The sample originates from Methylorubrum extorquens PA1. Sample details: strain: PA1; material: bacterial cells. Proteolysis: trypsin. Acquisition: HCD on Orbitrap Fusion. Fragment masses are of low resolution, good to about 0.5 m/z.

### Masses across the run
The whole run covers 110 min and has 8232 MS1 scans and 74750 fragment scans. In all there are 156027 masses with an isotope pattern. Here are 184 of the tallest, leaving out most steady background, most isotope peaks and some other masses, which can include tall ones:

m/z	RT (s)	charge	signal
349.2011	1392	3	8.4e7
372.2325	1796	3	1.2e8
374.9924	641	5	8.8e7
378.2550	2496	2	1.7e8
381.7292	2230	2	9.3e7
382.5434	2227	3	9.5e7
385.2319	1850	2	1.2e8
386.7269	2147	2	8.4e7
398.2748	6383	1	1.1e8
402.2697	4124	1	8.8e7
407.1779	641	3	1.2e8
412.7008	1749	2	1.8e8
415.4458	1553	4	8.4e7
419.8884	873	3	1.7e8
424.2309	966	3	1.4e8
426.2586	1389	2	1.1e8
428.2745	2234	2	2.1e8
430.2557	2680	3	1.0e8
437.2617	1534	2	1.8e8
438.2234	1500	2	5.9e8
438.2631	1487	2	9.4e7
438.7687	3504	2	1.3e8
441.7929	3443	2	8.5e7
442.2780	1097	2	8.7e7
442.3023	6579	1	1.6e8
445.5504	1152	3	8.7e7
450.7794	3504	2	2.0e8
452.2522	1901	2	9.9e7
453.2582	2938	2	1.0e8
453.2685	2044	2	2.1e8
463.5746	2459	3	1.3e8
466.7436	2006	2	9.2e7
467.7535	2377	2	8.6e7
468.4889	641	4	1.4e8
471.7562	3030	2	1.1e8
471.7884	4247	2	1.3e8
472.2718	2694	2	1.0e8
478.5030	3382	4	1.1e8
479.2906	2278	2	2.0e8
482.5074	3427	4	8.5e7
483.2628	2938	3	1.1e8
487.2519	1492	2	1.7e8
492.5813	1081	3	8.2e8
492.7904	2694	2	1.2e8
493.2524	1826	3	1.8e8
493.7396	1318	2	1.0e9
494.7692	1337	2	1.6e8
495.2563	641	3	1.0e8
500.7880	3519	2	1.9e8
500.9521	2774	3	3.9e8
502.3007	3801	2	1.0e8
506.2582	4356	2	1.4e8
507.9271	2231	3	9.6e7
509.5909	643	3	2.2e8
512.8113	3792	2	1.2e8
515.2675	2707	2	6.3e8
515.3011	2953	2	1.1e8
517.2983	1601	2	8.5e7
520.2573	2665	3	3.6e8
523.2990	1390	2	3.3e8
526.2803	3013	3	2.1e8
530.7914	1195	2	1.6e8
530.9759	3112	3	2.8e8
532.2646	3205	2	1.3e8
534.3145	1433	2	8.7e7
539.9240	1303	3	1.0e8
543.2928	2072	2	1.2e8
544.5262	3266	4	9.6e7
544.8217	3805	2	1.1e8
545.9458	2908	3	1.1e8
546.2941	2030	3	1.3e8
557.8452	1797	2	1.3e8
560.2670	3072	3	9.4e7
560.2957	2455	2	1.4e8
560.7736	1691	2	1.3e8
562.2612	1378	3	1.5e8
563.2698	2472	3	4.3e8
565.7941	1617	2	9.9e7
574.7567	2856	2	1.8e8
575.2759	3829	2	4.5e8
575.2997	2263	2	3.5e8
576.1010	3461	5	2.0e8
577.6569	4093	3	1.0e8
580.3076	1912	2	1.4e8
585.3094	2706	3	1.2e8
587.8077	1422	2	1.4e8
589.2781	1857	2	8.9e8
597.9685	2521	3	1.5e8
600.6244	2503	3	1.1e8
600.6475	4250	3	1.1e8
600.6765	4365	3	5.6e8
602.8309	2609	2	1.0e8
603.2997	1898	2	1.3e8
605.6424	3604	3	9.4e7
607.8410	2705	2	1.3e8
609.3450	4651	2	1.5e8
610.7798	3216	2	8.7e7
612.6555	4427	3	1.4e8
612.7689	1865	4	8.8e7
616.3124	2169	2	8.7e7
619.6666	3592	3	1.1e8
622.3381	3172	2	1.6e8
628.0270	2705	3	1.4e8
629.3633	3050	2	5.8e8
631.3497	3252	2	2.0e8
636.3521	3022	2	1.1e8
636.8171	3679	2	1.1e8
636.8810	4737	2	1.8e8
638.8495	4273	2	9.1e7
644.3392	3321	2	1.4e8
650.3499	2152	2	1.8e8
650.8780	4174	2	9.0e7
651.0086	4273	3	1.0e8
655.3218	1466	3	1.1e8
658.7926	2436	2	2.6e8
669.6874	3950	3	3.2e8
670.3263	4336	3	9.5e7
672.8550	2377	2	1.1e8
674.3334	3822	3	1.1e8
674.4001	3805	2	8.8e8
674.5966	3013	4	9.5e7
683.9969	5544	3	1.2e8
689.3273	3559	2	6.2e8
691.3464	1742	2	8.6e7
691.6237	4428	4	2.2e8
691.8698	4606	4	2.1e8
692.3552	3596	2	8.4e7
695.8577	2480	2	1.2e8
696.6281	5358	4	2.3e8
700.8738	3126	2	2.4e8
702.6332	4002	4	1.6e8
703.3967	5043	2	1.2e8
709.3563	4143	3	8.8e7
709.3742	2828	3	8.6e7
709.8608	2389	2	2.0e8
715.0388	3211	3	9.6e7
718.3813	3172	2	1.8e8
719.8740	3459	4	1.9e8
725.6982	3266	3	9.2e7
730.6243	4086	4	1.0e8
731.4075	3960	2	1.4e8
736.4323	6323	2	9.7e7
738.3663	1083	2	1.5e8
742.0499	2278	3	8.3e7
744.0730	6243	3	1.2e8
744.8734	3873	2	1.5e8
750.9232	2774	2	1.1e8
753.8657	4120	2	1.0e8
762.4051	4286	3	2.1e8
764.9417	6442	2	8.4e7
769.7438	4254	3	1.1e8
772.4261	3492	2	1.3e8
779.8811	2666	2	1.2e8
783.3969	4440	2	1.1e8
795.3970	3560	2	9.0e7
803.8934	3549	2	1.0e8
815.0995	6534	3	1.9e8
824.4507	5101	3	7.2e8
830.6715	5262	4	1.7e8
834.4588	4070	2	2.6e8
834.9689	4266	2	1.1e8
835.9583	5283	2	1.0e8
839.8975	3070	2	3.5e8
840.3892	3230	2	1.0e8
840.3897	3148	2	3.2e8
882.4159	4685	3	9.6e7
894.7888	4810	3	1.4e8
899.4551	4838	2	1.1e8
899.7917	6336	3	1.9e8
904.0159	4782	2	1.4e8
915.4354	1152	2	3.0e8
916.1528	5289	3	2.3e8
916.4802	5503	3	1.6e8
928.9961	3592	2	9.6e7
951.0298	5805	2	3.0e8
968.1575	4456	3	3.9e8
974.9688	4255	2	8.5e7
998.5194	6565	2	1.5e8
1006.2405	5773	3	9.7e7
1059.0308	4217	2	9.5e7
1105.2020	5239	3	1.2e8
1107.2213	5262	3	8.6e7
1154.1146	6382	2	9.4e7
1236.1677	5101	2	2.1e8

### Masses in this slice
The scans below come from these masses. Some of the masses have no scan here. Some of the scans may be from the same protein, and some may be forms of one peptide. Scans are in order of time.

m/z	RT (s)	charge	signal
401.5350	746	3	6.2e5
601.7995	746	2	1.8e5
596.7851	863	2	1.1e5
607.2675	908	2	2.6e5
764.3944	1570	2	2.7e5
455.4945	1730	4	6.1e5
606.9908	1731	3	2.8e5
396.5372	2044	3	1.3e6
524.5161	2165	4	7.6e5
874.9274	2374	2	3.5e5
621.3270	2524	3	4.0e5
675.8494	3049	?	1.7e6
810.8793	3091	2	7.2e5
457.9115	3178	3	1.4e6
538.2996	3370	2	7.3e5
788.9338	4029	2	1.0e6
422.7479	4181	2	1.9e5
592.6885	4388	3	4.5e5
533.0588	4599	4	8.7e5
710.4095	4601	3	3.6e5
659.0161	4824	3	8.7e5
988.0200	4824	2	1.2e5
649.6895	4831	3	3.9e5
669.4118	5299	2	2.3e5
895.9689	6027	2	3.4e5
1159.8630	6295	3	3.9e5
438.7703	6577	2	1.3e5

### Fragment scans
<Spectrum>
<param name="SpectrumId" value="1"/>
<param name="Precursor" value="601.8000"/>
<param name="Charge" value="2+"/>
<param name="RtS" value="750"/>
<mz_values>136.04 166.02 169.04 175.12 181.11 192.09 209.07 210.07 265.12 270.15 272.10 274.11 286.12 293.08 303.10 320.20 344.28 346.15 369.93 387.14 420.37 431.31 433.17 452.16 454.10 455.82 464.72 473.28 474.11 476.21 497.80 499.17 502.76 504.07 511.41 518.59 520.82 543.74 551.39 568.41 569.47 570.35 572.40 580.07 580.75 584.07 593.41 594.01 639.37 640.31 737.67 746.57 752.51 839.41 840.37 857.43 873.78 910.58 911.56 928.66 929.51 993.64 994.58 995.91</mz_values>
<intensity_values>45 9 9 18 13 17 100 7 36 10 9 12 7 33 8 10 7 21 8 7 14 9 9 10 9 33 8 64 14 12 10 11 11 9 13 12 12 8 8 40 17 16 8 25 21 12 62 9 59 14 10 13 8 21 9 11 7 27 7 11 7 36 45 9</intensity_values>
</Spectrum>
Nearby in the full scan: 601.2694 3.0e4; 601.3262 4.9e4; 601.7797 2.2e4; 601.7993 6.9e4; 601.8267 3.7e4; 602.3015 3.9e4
Peaks accounted for:
175.12 y1
265.12 a2
286.12 y2-NH3
293.08 b2
303.10 y2
320.20 y5++
346.15 b3-H2O
420.37 y7++
431.31 y3
433.17 b4-H2O
455.82 y8++
551.39 y4-NH3
568.41 y4
569.47 y4 M+1
639.37 y5
640.31 y5 M+1
752.51 y6
839.41 y7
840.37 y7 M+1
910.58 y8
911.56 y8 M+1
Match: YEASIAHQQR, high
Source protein: Uncharacterized protein (KEC54_03010, A0A2N9AYG2, Methylorubrum extorquens)

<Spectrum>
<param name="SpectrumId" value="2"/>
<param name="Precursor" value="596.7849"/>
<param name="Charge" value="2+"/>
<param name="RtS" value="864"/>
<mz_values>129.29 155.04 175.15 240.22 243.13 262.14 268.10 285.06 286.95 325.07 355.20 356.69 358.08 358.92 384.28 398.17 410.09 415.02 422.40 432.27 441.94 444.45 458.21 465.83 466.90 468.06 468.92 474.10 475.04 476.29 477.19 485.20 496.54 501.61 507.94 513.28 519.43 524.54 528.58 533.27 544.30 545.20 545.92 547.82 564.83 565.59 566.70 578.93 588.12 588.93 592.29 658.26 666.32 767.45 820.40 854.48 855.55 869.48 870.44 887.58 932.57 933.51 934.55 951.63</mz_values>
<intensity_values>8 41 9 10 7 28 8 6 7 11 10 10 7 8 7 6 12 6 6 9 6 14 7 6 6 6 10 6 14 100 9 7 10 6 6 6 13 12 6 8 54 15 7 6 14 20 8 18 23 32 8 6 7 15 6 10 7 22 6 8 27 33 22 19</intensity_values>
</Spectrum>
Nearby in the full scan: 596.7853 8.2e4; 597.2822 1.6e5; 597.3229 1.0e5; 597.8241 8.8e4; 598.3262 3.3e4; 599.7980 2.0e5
Peaks accounted for: none
Match: no reliable match

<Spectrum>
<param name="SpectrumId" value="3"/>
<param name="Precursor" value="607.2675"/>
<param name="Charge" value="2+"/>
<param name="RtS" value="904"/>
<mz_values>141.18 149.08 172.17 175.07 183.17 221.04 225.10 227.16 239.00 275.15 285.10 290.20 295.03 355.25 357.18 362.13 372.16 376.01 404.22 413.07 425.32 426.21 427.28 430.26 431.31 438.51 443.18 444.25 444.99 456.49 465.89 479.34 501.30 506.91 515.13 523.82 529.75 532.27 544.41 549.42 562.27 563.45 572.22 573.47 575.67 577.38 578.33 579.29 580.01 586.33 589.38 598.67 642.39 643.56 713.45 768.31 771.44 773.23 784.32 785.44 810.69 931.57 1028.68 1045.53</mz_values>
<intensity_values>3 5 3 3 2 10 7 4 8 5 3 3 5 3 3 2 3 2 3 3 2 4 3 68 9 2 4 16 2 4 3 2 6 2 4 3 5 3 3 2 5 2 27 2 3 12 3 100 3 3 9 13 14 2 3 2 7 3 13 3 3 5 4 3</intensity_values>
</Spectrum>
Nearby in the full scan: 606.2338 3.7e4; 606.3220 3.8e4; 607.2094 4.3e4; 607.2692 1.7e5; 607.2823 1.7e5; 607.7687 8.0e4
Peaks accounted for:
141.18 a2
175.07 y1
426.21 b4-NH3
430.26 y4
431.31 y4 M+1
443.18 b4
572.22 b5
642.39 y6
643.56 y6 M+1
771.44 y7
784.32 b7
785.44 b7 M+1
1045.53 y9
Match: APNC(+57.02)EPDPGTR, high
Source protein: Putative carbamoyl transferase (TK0001_2430, A0A2N9AP11, Methylorubrum extorquens)

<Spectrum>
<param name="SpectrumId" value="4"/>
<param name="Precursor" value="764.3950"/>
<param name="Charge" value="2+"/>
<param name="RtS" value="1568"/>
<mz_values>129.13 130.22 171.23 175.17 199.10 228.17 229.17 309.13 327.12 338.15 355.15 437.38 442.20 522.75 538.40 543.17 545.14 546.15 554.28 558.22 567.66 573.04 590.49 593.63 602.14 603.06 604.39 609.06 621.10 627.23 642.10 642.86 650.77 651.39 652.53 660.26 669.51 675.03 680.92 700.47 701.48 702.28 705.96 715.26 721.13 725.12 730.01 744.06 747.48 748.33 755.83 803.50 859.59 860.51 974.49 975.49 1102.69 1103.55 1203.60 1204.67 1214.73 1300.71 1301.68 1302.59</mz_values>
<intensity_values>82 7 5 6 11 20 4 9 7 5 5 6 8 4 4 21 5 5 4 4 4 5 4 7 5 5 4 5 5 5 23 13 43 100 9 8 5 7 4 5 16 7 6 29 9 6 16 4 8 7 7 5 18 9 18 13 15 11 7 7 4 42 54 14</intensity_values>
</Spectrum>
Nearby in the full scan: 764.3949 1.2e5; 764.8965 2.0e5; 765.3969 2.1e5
Peaks accounted for:
175.17 y1
228.17 b2
338.15 y2
437.38 y3
538.40 y4
554.28 b5
642.10 y11-H2O++
650.77 y11++
669.51 b6
701.48 y5
702.28 y5 M+1
715.26 y12++
859.59 y7
860.51 y7 M+1
974.49 y8
975.49 y8 M+1
1102.69 y9
1103.55 y9 M+1
1203.60 y10
1204.67 y10 M+1
1300.71 y11
Match: VKPTQDGTYTVYR, high
Source protein: Uncharacterized protein (KEC54_03010, A0A2N9AYG2, Methylorubrum extorquens)

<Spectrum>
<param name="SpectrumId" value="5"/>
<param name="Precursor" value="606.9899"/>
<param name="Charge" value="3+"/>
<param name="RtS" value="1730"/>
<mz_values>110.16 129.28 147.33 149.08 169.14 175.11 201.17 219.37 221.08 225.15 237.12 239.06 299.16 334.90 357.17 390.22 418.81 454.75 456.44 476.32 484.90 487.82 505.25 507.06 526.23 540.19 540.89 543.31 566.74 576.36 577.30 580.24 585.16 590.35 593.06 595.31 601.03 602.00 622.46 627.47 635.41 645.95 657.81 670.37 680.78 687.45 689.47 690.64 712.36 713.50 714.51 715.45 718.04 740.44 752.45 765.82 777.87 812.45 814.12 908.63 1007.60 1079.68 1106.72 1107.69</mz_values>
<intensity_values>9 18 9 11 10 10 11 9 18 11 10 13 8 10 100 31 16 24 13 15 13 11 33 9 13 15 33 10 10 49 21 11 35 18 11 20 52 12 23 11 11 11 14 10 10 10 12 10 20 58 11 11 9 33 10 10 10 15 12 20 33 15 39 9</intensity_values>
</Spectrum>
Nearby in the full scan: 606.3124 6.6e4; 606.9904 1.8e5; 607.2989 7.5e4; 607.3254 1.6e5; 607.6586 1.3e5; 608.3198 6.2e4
Peaks accounted for:
110.16 Imm-H
175.11 y1
357.17 y7++
390.22 y4
454.75 b9++
456.44 y9++
505.25 y5
576.36 y6
577.30 y6 M+1
601.03 precursor-H2O+++
622.46 b12++
713.50 y7
714.51 y7 M+1
740.44 b7
812.45 y8
814.12 b17-H2O++
908.63 b9
1007.60 b10
1079.68 y11
1106.72 b11
1107.69 b11 M+1
Match: AAVRDQVPAVVHADGTGR, high
Source protein: Putative carbamoyl transferase (TK0001_2430, A0A2N9AP11, Methylorubrum extorquens)

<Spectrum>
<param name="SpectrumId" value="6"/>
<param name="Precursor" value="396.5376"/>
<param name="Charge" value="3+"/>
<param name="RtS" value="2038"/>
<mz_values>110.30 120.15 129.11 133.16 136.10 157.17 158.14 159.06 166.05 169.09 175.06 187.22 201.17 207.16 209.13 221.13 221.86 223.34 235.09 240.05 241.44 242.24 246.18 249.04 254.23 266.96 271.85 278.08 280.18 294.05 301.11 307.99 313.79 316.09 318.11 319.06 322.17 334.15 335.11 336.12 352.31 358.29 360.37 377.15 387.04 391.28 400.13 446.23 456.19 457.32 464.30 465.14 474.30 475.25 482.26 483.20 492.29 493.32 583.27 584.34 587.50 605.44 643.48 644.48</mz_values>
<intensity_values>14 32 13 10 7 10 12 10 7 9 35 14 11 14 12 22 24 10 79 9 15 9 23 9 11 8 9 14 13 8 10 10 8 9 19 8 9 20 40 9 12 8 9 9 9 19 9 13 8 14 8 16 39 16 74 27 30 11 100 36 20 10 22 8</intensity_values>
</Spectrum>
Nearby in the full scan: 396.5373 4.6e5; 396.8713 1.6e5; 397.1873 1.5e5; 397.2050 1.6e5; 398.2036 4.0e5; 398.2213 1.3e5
Peaks accounted for: none
Match: unknown

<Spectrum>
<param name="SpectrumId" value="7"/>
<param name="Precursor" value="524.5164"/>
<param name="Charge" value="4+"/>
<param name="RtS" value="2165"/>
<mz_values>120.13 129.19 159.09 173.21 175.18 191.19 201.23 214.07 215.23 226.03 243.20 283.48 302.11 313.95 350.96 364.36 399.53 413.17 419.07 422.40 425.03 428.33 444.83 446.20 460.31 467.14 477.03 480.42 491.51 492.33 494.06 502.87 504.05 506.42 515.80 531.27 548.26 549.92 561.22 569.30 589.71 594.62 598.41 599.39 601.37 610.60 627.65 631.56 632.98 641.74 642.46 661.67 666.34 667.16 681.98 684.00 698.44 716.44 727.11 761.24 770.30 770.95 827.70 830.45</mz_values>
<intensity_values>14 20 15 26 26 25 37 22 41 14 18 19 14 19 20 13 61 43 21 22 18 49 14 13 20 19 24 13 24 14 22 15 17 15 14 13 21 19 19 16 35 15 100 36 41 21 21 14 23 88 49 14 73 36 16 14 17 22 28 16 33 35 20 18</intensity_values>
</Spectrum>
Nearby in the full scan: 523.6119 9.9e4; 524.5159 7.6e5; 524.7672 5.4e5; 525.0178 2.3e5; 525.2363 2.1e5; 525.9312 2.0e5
Peaks accounted for:
175.18 y1
215.23 a2
243.20 b2
364.36 y6++
399.53 y10+++
413.17 y3
428.33 y11+++
549.92 y9++
598.41 y10++
627.65 b12++
641.74 y11++
698.44 y12++
727.11 y13++
770.30 y14++
Match: LEAELSGLSPQQDKADHTR, high
Source protein: Transcription elongation factor (BK022_12395, A0A1S1P419, Methylorubrum extorquens)

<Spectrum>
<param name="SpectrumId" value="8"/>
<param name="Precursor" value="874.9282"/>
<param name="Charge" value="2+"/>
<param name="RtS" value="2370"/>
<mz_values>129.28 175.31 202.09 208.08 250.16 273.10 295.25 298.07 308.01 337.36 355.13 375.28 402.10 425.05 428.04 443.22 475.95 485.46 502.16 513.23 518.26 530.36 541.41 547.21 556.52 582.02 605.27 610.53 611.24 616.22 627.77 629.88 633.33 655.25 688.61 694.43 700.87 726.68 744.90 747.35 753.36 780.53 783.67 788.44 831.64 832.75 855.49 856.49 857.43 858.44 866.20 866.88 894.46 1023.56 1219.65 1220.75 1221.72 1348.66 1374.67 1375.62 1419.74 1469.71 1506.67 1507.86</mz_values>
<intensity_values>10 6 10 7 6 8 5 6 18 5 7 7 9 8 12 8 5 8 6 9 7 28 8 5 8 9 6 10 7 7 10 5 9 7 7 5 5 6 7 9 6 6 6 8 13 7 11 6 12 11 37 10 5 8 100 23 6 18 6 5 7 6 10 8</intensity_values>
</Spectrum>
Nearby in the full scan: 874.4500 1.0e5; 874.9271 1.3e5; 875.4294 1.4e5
Peaks accounted for:
175.31 y1
375.28 y3
513.23 b5-NH3
530.36 b5
547.21 y5
610.53 y11++
744.90 y14-H2O++
855.49 b8
856.49 b8 M+1
866.20 precursor-H2O++
866.88 precursor-NH3++
894.46 y8
1023.56 y9
1219.65 y11
1220.75 y11 M+1
1348.66 y12
1374.67 b13
1375.62 b13 M+1
1419.74 y13
1506.67 y14
1507.86 y14 M+1
Match: KNSAEPVEAFEGDTVR, high
Source protein: Transcription elongation factor (BK022_12395, A0A1S1P419, Methylorubrum extorquens)

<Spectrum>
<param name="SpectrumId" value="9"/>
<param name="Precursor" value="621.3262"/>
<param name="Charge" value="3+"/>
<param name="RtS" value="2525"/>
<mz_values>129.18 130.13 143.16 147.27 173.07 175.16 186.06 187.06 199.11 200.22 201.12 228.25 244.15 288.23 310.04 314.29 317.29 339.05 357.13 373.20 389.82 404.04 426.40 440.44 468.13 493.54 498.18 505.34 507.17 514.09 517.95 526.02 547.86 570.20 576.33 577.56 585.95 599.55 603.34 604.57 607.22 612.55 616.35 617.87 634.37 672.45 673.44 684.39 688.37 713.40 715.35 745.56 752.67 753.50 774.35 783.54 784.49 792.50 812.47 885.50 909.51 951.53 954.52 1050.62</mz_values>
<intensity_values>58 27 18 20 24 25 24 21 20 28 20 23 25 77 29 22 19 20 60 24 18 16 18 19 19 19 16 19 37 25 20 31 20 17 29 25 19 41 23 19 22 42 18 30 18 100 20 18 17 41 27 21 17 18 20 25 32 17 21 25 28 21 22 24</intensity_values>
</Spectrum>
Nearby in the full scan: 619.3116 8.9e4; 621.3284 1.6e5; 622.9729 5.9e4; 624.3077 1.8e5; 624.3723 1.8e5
Relative to scan 5, the neutral mass is about 43.01 Da heavier. Shared peaks include scan 5's y1, y5, y6, y7, y7++ and y8. Moved by the same mass: that scan's b7 to 783.54, b9 to 951.53, b10 to 1050.62.
Peaks accounted for:
175.16 y1
186.06 b2
357.13 y7++
373.20 y4-NH3
505.34 y5
526.02 b10++
576.33 y6
684.39 b6
713.40 y7
783.54 b7
812.47 y8
951.53 b9
1050.62 b10
Match: (+43.01)-AAVRDQVPAVVHADGTGR, low
Source protein: Putative carbamoyl transferase (TK0001_2430, A0A2N9AP11, Methylorubrum extorquens), if the peptide is right

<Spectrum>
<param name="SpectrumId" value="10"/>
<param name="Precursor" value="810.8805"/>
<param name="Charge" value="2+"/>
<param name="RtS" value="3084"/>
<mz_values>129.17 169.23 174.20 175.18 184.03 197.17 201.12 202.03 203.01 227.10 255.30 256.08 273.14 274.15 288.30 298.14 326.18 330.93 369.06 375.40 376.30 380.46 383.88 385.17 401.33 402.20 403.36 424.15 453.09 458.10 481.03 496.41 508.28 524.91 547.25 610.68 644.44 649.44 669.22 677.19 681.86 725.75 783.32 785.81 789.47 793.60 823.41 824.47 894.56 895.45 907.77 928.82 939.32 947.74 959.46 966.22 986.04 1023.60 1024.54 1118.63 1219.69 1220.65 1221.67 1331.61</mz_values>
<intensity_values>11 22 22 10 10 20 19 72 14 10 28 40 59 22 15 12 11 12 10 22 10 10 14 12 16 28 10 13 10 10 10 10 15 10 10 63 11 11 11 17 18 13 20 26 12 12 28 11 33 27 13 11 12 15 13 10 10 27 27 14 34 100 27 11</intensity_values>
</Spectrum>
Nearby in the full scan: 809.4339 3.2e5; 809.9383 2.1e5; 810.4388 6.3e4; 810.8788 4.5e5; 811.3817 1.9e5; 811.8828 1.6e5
Against scan 8, the neutral mass is about 128.10 Da lighter. Recurring here: scan 8's y3, y5, y8, y9, y11 and y11++. Moved by the same mass: scan 8's b5 to 402.20 (b4 here).
Peaks accounted for:
174.20 a2
184.03 b2-H2O
202.03 b2
256.08 b3-NH3 or y2-H2O
273.14 b3
375.40 y3
385.17 b4-NH3
402.20 b4
403.36 b4 M+1
547.25 y5
610.68 y11++
823.41 y7
824.47 y7 M+1
894.56 y8
1023.60 y9
1219.69 y11
1331.61 y12-NH3
Match: NSAEPVEAFEGDTVR, high
Source protein: Transcription elongation factor (BK022_12395, A0A1S1P419, Methylorubrum extorquens)

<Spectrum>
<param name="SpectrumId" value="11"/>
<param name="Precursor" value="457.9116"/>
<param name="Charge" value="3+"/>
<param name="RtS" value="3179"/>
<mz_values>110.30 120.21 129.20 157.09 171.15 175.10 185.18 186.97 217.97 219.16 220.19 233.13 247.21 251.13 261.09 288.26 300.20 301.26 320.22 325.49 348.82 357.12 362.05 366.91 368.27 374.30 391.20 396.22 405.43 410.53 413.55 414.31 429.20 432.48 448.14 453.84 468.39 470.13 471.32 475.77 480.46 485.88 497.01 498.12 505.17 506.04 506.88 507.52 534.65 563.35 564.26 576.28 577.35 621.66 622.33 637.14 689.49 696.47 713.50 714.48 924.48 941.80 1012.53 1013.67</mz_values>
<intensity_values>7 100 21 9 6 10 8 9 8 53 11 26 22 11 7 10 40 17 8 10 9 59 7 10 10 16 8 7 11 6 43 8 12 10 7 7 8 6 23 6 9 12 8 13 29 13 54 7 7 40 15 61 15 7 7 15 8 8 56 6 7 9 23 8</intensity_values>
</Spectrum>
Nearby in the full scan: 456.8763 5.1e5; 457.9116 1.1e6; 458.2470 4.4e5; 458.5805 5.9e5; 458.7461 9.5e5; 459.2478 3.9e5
Peaks accounted for:
120.21 Imm-F
157.09 y1-H2O
175.10 y1
219.16 a2
247.21 b2
357.12 y6++
374.30 y3
413.55 y7++
471.32 y8++
505.17 y4
506.04 y4 M+1
506.88 y9++
563.35 y10++
576.28 y5
577.35 y5 M+1
637.14 y11++
713.50 y6
714.48 y6 M+1
924.48 y8-NH3
1012.53 y9
1013.67 y9 M+1
Match: VFIADLHAMQAR, high
Source protein: Putative carbamoyl transferase (TK0001_2430, A0A2N9AP11, Methylorubrum extorquens)

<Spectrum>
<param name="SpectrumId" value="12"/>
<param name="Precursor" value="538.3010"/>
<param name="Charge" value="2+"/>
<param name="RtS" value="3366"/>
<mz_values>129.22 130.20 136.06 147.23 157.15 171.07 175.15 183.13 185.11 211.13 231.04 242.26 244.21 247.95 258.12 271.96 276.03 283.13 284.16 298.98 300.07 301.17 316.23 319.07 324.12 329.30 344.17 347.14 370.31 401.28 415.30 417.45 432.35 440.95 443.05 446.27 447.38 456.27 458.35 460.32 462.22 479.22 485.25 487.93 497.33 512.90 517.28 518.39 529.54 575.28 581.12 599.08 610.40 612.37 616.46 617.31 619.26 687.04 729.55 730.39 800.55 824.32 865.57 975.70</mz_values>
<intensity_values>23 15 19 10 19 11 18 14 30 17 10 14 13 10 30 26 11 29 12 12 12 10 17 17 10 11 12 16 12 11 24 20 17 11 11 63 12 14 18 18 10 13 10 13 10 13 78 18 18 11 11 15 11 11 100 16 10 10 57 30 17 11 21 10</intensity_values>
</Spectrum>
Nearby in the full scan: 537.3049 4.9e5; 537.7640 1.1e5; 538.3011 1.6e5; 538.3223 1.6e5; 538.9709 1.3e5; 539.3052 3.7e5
Peaks accounted for:
157.15 y1-H2O
175.15 y1
258.12 b3-H2O
276.03 b3 or y2
347.14 b4
446.27 y4
447.38 y4 M+1
460.32 b5
517.28 y5
518.39 y5 M+1
529.54 precursor-H2O++
612.37 b7-H2O
616.46 y6
617.31 y6 M+1
729.55 y7
730.39 y7 M+1
800.55 y8
Match: GSMALVAGLTR, high
Source protein: Uncharacterized protein (KEC54_03010, A0A2N9AYG2, Methylorubrum extorquens)

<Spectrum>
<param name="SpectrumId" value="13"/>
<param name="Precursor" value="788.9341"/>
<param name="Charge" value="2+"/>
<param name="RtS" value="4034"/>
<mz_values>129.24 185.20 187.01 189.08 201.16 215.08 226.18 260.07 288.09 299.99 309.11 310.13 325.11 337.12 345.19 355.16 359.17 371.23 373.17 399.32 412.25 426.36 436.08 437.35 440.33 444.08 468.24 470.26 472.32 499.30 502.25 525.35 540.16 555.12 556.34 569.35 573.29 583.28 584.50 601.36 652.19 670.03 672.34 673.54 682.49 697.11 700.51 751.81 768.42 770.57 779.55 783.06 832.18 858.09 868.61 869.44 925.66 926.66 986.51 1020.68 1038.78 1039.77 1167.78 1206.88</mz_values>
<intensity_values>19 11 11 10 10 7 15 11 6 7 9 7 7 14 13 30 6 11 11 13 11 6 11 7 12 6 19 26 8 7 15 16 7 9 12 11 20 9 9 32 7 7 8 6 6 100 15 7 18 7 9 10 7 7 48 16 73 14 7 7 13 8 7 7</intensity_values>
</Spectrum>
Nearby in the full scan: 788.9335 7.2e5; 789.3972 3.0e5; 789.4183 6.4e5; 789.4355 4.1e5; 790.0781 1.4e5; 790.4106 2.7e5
Peaks accounted for:
129.24 y1-H2O
185.20 b2
260.07 y2
373.17 y3
697.11 y14++
868.61 y8
869.44 y8 M+1
925.66 y9
926.66 y9 M+1
1020.68 y10-H2O
1038.78 y10
1039.77 y10 M+1
1167.78 y11
Match: LAPGAEIGPPDDALLK, high
Source protein: Chromosomal replication initiator protein DnaA domain-containing protein (KEC54_11790, A0AAX3WMV5, Methylorubrum extorquens)

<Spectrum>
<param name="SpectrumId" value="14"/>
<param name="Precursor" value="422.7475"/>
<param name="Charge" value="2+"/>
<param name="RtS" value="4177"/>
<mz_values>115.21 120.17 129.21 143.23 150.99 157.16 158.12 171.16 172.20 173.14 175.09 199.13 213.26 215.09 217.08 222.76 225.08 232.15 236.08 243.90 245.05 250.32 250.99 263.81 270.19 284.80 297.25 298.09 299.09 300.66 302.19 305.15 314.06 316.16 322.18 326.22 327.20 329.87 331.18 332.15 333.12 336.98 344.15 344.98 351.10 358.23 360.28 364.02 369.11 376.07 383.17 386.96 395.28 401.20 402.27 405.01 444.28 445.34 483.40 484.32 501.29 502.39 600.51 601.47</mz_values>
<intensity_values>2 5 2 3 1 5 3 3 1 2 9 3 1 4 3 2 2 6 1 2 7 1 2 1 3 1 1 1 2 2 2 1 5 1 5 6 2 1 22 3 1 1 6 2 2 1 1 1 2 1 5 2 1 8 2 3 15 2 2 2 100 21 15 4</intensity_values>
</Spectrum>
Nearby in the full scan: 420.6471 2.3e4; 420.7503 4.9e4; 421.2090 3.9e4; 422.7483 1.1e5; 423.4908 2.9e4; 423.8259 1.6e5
Peaks accounted for:
157.16 y1-H2O
175.09 y1
314.06 b3-NH3
331.18 b3
401.20 y3
402.27 y3 M+1
444.28 b4
445.34 b4 M+1
Match: QDSIIIR, low
Source protein: DUF1330 domain-containing protein (BK022_13145, A0A1S1NZZ7, Methylorubrum extorquens), if the peptide is right

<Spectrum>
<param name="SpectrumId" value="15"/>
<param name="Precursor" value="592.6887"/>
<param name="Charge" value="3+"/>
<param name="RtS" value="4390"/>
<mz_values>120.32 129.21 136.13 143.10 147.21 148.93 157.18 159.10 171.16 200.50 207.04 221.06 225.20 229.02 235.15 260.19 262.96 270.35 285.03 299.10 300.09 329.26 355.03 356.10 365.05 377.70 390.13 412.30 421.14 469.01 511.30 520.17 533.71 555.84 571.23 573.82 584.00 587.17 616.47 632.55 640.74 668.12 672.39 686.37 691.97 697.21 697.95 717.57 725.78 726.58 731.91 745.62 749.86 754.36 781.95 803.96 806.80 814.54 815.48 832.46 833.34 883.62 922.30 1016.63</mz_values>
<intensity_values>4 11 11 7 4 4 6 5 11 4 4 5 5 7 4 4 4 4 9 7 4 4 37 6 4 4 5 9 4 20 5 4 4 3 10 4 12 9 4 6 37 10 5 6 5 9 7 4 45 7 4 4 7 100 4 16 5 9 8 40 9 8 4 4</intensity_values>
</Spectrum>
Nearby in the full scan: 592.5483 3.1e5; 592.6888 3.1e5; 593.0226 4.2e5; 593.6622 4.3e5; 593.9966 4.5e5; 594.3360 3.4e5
Peaks accounted for:
143.10 a2
171.16 b2
270.35 b3
469.01 y8++
584.00 y10++
640.74 y11++
697.21 y12++
725.78 y13++
754.36 y14++
803.96 y15++
832.46 y16++
Match: LGVGGLLTEIPLRGQPR, high
Source protein: Molybdopterin-binding protein (KEC54_06040, A0AAX3WHT1, Methylorubrum extorquens)

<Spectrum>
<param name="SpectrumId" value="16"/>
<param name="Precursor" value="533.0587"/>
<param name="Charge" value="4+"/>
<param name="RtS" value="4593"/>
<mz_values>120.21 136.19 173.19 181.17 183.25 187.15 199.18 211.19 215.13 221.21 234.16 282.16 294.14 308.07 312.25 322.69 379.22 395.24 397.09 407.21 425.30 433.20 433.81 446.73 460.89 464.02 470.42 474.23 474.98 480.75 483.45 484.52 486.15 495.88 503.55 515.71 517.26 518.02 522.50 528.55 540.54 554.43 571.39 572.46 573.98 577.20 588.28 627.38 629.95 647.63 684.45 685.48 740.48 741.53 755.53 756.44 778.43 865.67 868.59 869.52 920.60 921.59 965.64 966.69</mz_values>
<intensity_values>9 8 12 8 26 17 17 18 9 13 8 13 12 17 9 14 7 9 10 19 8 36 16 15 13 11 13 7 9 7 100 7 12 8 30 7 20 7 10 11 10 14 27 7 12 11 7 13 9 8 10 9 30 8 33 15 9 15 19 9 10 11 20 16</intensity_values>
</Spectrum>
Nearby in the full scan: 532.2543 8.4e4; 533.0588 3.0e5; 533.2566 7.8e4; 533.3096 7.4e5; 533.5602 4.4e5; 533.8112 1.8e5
Peaks accounted for:
120.21 Imm-F
234.16 y2
379.22 a4
407.21 b4
470.42 y4
483.45 y9++
571.39 y5
572.46 y5 M+1
573.98 b11-H2O++
684.45 y6
740.48 b7
741.53 b7 M+1
755.53 y7
756.44 y7 M+1
868.59 y8
869.52 y8 M+1
965.64 y9
Match: IGHVFADPTLLPLALTHVSK, high
Source protein: Ribonuclease 3 (rnc, A0A1P8QUP5, Methylorubrum extorquens)

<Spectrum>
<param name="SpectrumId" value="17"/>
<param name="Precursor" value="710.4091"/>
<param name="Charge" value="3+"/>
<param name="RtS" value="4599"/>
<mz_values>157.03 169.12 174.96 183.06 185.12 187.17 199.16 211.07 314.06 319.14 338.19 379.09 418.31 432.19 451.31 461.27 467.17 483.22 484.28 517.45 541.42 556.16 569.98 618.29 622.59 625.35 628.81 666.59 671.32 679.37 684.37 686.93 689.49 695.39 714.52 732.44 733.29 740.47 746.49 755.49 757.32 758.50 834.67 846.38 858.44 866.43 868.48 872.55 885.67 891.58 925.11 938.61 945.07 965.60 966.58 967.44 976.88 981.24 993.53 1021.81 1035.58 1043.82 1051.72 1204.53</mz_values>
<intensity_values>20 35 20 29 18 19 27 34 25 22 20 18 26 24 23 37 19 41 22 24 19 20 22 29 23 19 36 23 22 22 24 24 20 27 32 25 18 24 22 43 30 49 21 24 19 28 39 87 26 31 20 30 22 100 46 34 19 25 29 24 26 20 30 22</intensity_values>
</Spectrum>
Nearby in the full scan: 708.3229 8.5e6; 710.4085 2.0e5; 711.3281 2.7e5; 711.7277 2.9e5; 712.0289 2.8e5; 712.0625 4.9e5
The same neutral mass as scan 16, at another charge and at about the same time. Recurring here: that scan's b7, y6, y7, y8 and y9.
Peaks accounted for:
517.45 b10-H2O++
622.59 b12-H2O++
625.35 b6
684.37 y6
695.39 y13++
714.52 b14-H2O++
740.47 b7
755.49 y7
868.48 y8
938.61 b9
965.60 y9
966.58 y9 M+1
1051.72 b10
Match: IGHVFADPTLLPLALTHVSK, fairly high
Source protein: Ribonuclease 3 (rnc, A0A1P8QUP5, Methylorubrum extorquens)

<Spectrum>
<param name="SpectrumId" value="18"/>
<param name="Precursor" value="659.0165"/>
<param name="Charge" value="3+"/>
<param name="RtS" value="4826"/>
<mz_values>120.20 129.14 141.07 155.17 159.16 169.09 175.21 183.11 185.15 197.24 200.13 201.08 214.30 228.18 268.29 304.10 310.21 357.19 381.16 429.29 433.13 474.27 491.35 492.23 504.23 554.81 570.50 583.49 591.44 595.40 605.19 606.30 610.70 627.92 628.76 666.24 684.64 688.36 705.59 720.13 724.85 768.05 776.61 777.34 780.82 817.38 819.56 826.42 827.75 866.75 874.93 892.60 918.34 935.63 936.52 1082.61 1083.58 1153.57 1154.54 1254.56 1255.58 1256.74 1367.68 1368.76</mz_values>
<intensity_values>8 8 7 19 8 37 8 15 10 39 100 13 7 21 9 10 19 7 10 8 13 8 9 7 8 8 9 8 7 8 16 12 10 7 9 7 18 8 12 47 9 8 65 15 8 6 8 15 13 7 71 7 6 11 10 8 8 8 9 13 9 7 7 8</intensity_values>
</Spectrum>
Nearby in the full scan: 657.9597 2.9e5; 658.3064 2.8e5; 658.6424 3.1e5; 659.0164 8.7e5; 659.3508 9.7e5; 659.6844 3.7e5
Peaks accounted for:
120.20 Imm-F
175.21 y1
200.13 a2
228.18 b2
304.10 y2
433.13 y3
583.49 y16+++
591.44 b6-NH3
605.19 y5
627.92 y11++
684.64 y12++
705.59 b14-H2O++
720.13 y13++
776.61 y14++
826.42 y15++
874.93 y16++
918.34 y8-NH3
935.63 y8
1082.61 y9
1153.57 y10
1254.56 y11
1255.58 y11 M+1
1367.68 y12
Match: NIPVIAITAFAMKGDEER, high
Source protein: Response regulator (BK022_20790, A0A1S1P5L4, Methylorubrum extorquens)

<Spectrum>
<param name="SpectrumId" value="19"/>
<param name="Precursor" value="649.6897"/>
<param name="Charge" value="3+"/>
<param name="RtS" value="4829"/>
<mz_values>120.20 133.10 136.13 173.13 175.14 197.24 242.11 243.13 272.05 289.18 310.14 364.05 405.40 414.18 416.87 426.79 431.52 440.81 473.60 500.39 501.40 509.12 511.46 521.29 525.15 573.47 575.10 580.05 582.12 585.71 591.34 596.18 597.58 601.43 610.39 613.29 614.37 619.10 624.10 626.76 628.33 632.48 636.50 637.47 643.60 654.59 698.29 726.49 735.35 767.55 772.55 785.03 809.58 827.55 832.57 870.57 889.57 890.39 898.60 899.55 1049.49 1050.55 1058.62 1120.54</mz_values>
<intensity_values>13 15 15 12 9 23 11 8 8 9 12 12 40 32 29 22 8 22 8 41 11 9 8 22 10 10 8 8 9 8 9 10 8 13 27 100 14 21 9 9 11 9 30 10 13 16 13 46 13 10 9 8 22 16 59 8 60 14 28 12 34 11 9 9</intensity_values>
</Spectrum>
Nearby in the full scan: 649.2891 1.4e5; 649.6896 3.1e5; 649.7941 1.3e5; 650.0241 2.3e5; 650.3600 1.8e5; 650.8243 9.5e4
Peaks accounted for:
120.20 Imm-F
364.05 b6++
414.18 b7++
416.87 y8++
500.39 b4
501.40 b4 M+1
521.29 y5
613.29 b5
614.37 b5 M+1
636.50 y6
637.47 y6 M+1
726.49 b6
735.35 y7
809.58 b7-H2O
827.55 b7
832.57 y8
889.57 y9
890.39 y9 M+1
898.60 b8
899.55 b8 M+1
1049.49 y10
1050.55 y10 M+1
1058.62 b9
1120.54 y11
Match: RFPVLLTAC(+57.02)GPVDGFGLK, high
Source protein: Chromosomal replication initiator protein DnaA domain-containing protein (KEC54_11790, A0AAX3WMV5, Methylorubrum extorquens)

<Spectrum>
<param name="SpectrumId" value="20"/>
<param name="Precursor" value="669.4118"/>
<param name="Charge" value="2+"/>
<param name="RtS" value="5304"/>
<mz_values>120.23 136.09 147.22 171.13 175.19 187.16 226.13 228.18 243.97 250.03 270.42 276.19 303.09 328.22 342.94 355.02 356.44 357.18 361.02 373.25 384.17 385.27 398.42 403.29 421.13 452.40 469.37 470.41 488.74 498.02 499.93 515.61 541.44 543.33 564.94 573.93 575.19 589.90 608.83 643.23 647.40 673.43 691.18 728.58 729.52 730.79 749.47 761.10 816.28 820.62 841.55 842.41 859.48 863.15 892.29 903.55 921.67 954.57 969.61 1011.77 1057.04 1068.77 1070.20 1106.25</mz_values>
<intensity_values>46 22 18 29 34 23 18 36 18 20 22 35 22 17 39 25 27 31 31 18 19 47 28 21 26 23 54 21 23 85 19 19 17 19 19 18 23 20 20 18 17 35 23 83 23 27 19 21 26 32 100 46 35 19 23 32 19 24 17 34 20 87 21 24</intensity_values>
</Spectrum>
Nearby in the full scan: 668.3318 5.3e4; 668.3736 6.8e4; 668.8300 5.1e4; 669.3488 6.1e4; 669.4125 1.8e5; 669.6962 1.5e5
Peaks accounted for:
171.13 b2
175.19 y1
384.17 b5
385.27 y3
728.58 y6
729.52 y6 M+1
841.55 y7
842.41 y7 M+1
954.57 y8
1011.77 y9
1068.77 y10
Match: LGVGGLLTEIPLR, high
Source protein: Molybdopterin-binding protein (KEC54_06040, A0AAX3WHT1, Methylorubrum extorquens)

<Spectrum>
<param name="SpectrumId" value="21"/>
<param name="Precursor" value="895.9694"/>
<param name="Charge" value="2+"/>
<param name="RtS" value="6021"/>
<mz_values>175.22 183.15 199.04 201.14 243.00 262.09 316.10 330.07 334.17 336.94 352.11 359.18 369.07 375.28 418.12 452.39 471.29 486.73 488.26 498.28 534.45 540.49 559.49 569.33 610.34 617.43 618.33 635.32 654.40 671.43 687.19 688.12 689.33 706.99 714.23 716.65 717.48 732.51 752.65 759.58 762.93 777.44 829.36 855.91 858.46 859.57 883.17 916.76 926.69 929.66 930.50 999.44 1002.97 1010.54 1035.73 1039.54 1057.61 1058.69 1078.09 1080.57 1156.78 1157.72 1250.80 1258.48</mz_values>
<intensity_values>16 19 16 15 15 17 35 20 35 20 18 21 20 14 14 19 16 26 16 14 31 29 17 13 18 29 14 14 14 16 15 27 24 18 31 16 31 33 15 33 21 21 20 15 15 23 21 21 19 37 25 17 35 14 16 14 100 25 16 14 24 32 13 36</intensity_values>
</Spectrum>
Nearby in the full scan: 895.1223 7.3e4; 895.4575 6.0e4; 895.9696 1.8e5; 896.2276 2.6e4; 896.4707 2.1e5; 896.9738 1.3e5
Peaks accounted for:
175.22 y1
201.14 b2-H2O
262.09 y2
316.10 b3-H2O
334.17 b3
375.28 y3
471.29 y4-NH3
488.26 y4
534.45 b5
617.43 y5 or b6-H2O
635.32 b6
671.43 y6-NH3
759.58 y7
858.46 y8
929.66 y9
930.50 y9 M+1
1057.61 y10
1058.69 y10 M+1
1156.78 y11
1157.72 b12-NH3
Match: FADEATVQAVAAEILSR, high
Source protein: a variant or close relative of Putative carbamoyl transferase (TK0001_2430, A0A2N9AP11, Methylorubrum extorquens)

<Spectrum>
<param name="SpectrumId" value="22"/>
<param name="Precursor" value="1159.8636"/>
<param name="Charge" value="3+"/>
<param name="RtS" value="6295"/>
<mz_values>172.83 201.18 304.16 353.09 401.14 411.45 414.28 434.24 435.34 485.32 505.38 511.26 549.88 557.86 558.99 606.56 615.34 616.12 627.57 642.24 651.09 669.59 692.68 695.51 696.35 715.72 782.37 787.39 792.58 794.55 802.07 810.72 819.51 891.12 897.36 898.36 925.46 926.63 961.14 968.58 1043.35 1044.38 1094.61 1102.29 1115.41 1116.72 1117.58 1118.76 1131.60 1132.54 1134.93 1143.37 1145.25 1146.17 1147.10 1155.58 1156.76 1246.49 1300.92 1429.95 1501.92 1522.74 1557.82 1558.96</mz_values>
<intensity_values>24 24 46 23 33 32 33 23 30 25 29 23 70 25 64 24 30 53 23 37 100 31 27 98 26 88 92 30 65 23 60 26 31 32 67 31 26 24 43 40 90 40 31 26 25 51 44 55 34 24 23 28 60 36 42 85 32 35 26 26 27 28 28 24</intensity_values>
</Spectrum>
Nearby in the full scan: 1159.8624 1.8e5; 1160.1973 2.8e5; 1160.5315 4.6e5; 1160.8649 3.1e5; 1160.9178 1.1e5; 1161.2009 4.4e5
Peaks accounted for:
201.18 b2
304.16 y2
435.34 y3
558.99 b10++
606.56 b11-H2O++
615.34 b11++
651.09 b12++
695.51 y5
696.35 y5 M+1
715.72 b13++
782.37 y6
819.51 b7
897.36 y7
898.36 y7 M+1
961.14 y15++
968.58 y8
1116.72 b10 or b20++
1131.60 y9
1132.54 y9 M+1
1246.49 y10
1300.92 b12
1429.95 b13
1522.74 y12
1557.82 b15
1558.96 b15 M+1
Match: EAFRPFAPSILAEAGPDWFEDYADSPYMER, high
Source protein: Putative carbamoyl transferase (TK0001_2430, A0A2N9AP11, Methylorubrum extorquens)

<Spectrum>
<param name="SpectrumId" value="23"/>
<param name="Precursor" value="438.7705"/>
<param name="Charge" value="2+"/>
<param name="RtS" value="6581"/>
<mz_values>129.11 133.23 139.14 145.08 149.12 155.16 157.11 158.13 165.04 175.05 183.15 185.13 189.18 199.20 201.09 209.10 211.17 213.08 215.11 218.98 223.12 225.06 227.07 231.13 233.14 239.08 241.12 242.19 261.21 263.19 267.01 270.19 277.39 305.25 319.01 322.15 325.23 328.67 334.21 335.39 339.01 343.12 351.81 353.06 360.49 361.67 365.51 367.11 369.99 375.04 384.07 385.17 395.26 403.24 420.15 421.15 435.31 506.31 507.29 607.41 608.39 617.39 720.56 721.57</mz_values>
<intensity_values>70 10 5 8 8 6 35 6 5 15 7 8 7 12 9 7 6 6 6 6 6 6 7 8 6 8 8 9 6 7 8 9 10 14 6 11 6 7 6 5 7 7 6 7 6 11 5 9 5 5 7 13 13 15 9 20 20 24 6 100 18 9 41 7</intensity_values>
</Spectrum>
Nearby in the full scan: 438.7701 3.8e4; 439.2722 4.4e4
Peaks accounted for: none
Match: not identified

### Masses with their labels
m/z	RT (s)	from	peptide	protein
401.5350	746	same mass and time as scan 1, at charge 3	YEASIAHQQR	Uncharacterized protein (A0A2N9AYG2)
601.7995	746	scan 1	YEASIAHQQR	Uncharacterized protein (A0A2N9AYG2)
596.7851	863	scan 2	unknown	-
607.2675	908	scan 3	APNC(+57.02)EPDPGTR	Putative carbamoyl transferase (A0A2N9AP11)
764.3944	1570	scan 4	VKPTQDGTYTVYR	Uncharacterized protein (A0A2N9AYG2)
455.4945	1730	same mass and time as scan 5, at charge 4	AAVRDQVPAVVHADGTGR	Putative carbamoyl transferase (A0A2N9AP11)
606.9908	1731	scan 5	AAVRDQVPAVVHADGTGR	Putative carbamoyl transferase (A0A2N9AP11)
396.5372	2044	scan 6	unknown	-
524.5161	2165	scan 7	LEAELSGLSPQQDKADHTR	Transcription elongation factor (A0A1S1P419)
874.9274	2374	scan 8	KNSAEPVEAFEGDTVR	Transcription elongation factor (A0A1S1P419)
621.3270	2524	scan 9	(+43.01)-AAVRDQVPAVVHADGTGR (uncertain)	Putative carbamoyl transferase (A0A2N9AP11), if the peptide is right
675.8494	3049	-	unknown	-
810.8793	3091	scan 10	NSAEPVEAFEGDTVR	Transcription elongation factor (A0A1S1P419)
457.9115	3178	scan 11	VFIADLHAMQAR	Putative carbamoyl transferase (A0A2N9AP11)
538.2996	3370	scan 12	GSMALVAGLTR	Uncharacterized protein (A0A2N9AYG2)
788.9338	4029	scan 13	LAPGAEIGPPDDALLK	Chromosomal replication initiator protein DnaA domain-containing protein (A0AAX3WMV5)
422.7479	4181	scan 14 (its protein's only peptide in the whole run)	QDSIIIR (only a guess)	DUF1330 domain-containing protein (A0A1S1NZZ7), if the peptide is right (rests on one peptide)
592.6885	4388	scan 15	LGVGGLLTEIPLRGQPR	Molybdopterin-binding protein (A0AAX3WHT1)
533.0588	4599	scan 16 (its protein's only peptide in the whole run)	IGHVFADPTLLPLALTHVSK	rnc (rests on one peptide)
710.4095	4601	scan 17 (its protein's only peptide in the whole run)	IGHVFADPTLLPLALTHVSK	rnc (rests on one peptide)
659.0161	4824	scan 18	NIPVIAITAFAMKGDEER	Response regulator (A0A1S1P5L4)
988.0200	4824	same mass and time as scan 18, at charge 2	NIPVIAITAFAMKGDEER	Response regulator (A0A1S1P5L4)
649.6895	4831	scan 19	RFPVLLTAC(+57.02)GPVDGFGLK	Chromosomal replication initiator protein DnaA domain-containing protein (A0AAX3WMV5)
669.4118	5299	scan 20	LGVGGLLTEIPLR	Molybdopterin-binding protein (A0AAX3WHT1)
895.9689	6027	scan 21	FADEATVQAVAAEILSR	a variant or close relative of Putative carbamoyl transferase (A0A2N9AP11)
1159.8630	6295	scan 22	EAFRPFAPSILAEAGPDWFEDYADSPYMER	Putative carbamoyl transferase (A0A2N9AP11)
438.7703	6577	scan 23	unknown	-

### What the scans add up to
- Scans 1, 4 and 12: 3 peptides of Uncharacterized protein (KEC54_03010, A0A2N9AYG2, Methylorubrum extorquens). These scans cover residues 7-30 and 36-45 of its 53 residues.
- Scans 3, 5, 11, 21 and 22: 5 peptides of Putative carbamoyl transferase (TK0001_2430, A0A2N9AP11, Methylorubrum extorquens) or of its close relatives. Scan 9 may belong here too.
- Scans 7, 8 and 10: 3 peptides of Transcription elongation factor (BK022_12395, A0A1S1P419, Methylorubrum extorquens). These scans cover residues 45-63 and 75-90 of its 154 residues.
- Scans 13 and 19: 2 peptides of Chromosomal replication initiator protein DnaA domain-containing protein (KEC54_11790, A0AAX3WMV5, Methylorubrum extorquens). These scans cover residues 121-138 and 148-163 of its 252 residues.
- Scans 15 and 20: 2 peptides of Molybdopterin-binding protein (KEC54_06040, A0AAX3WHT1, Methylorubrum extorquens). These scans cover residues 314-330 of its 336 residues.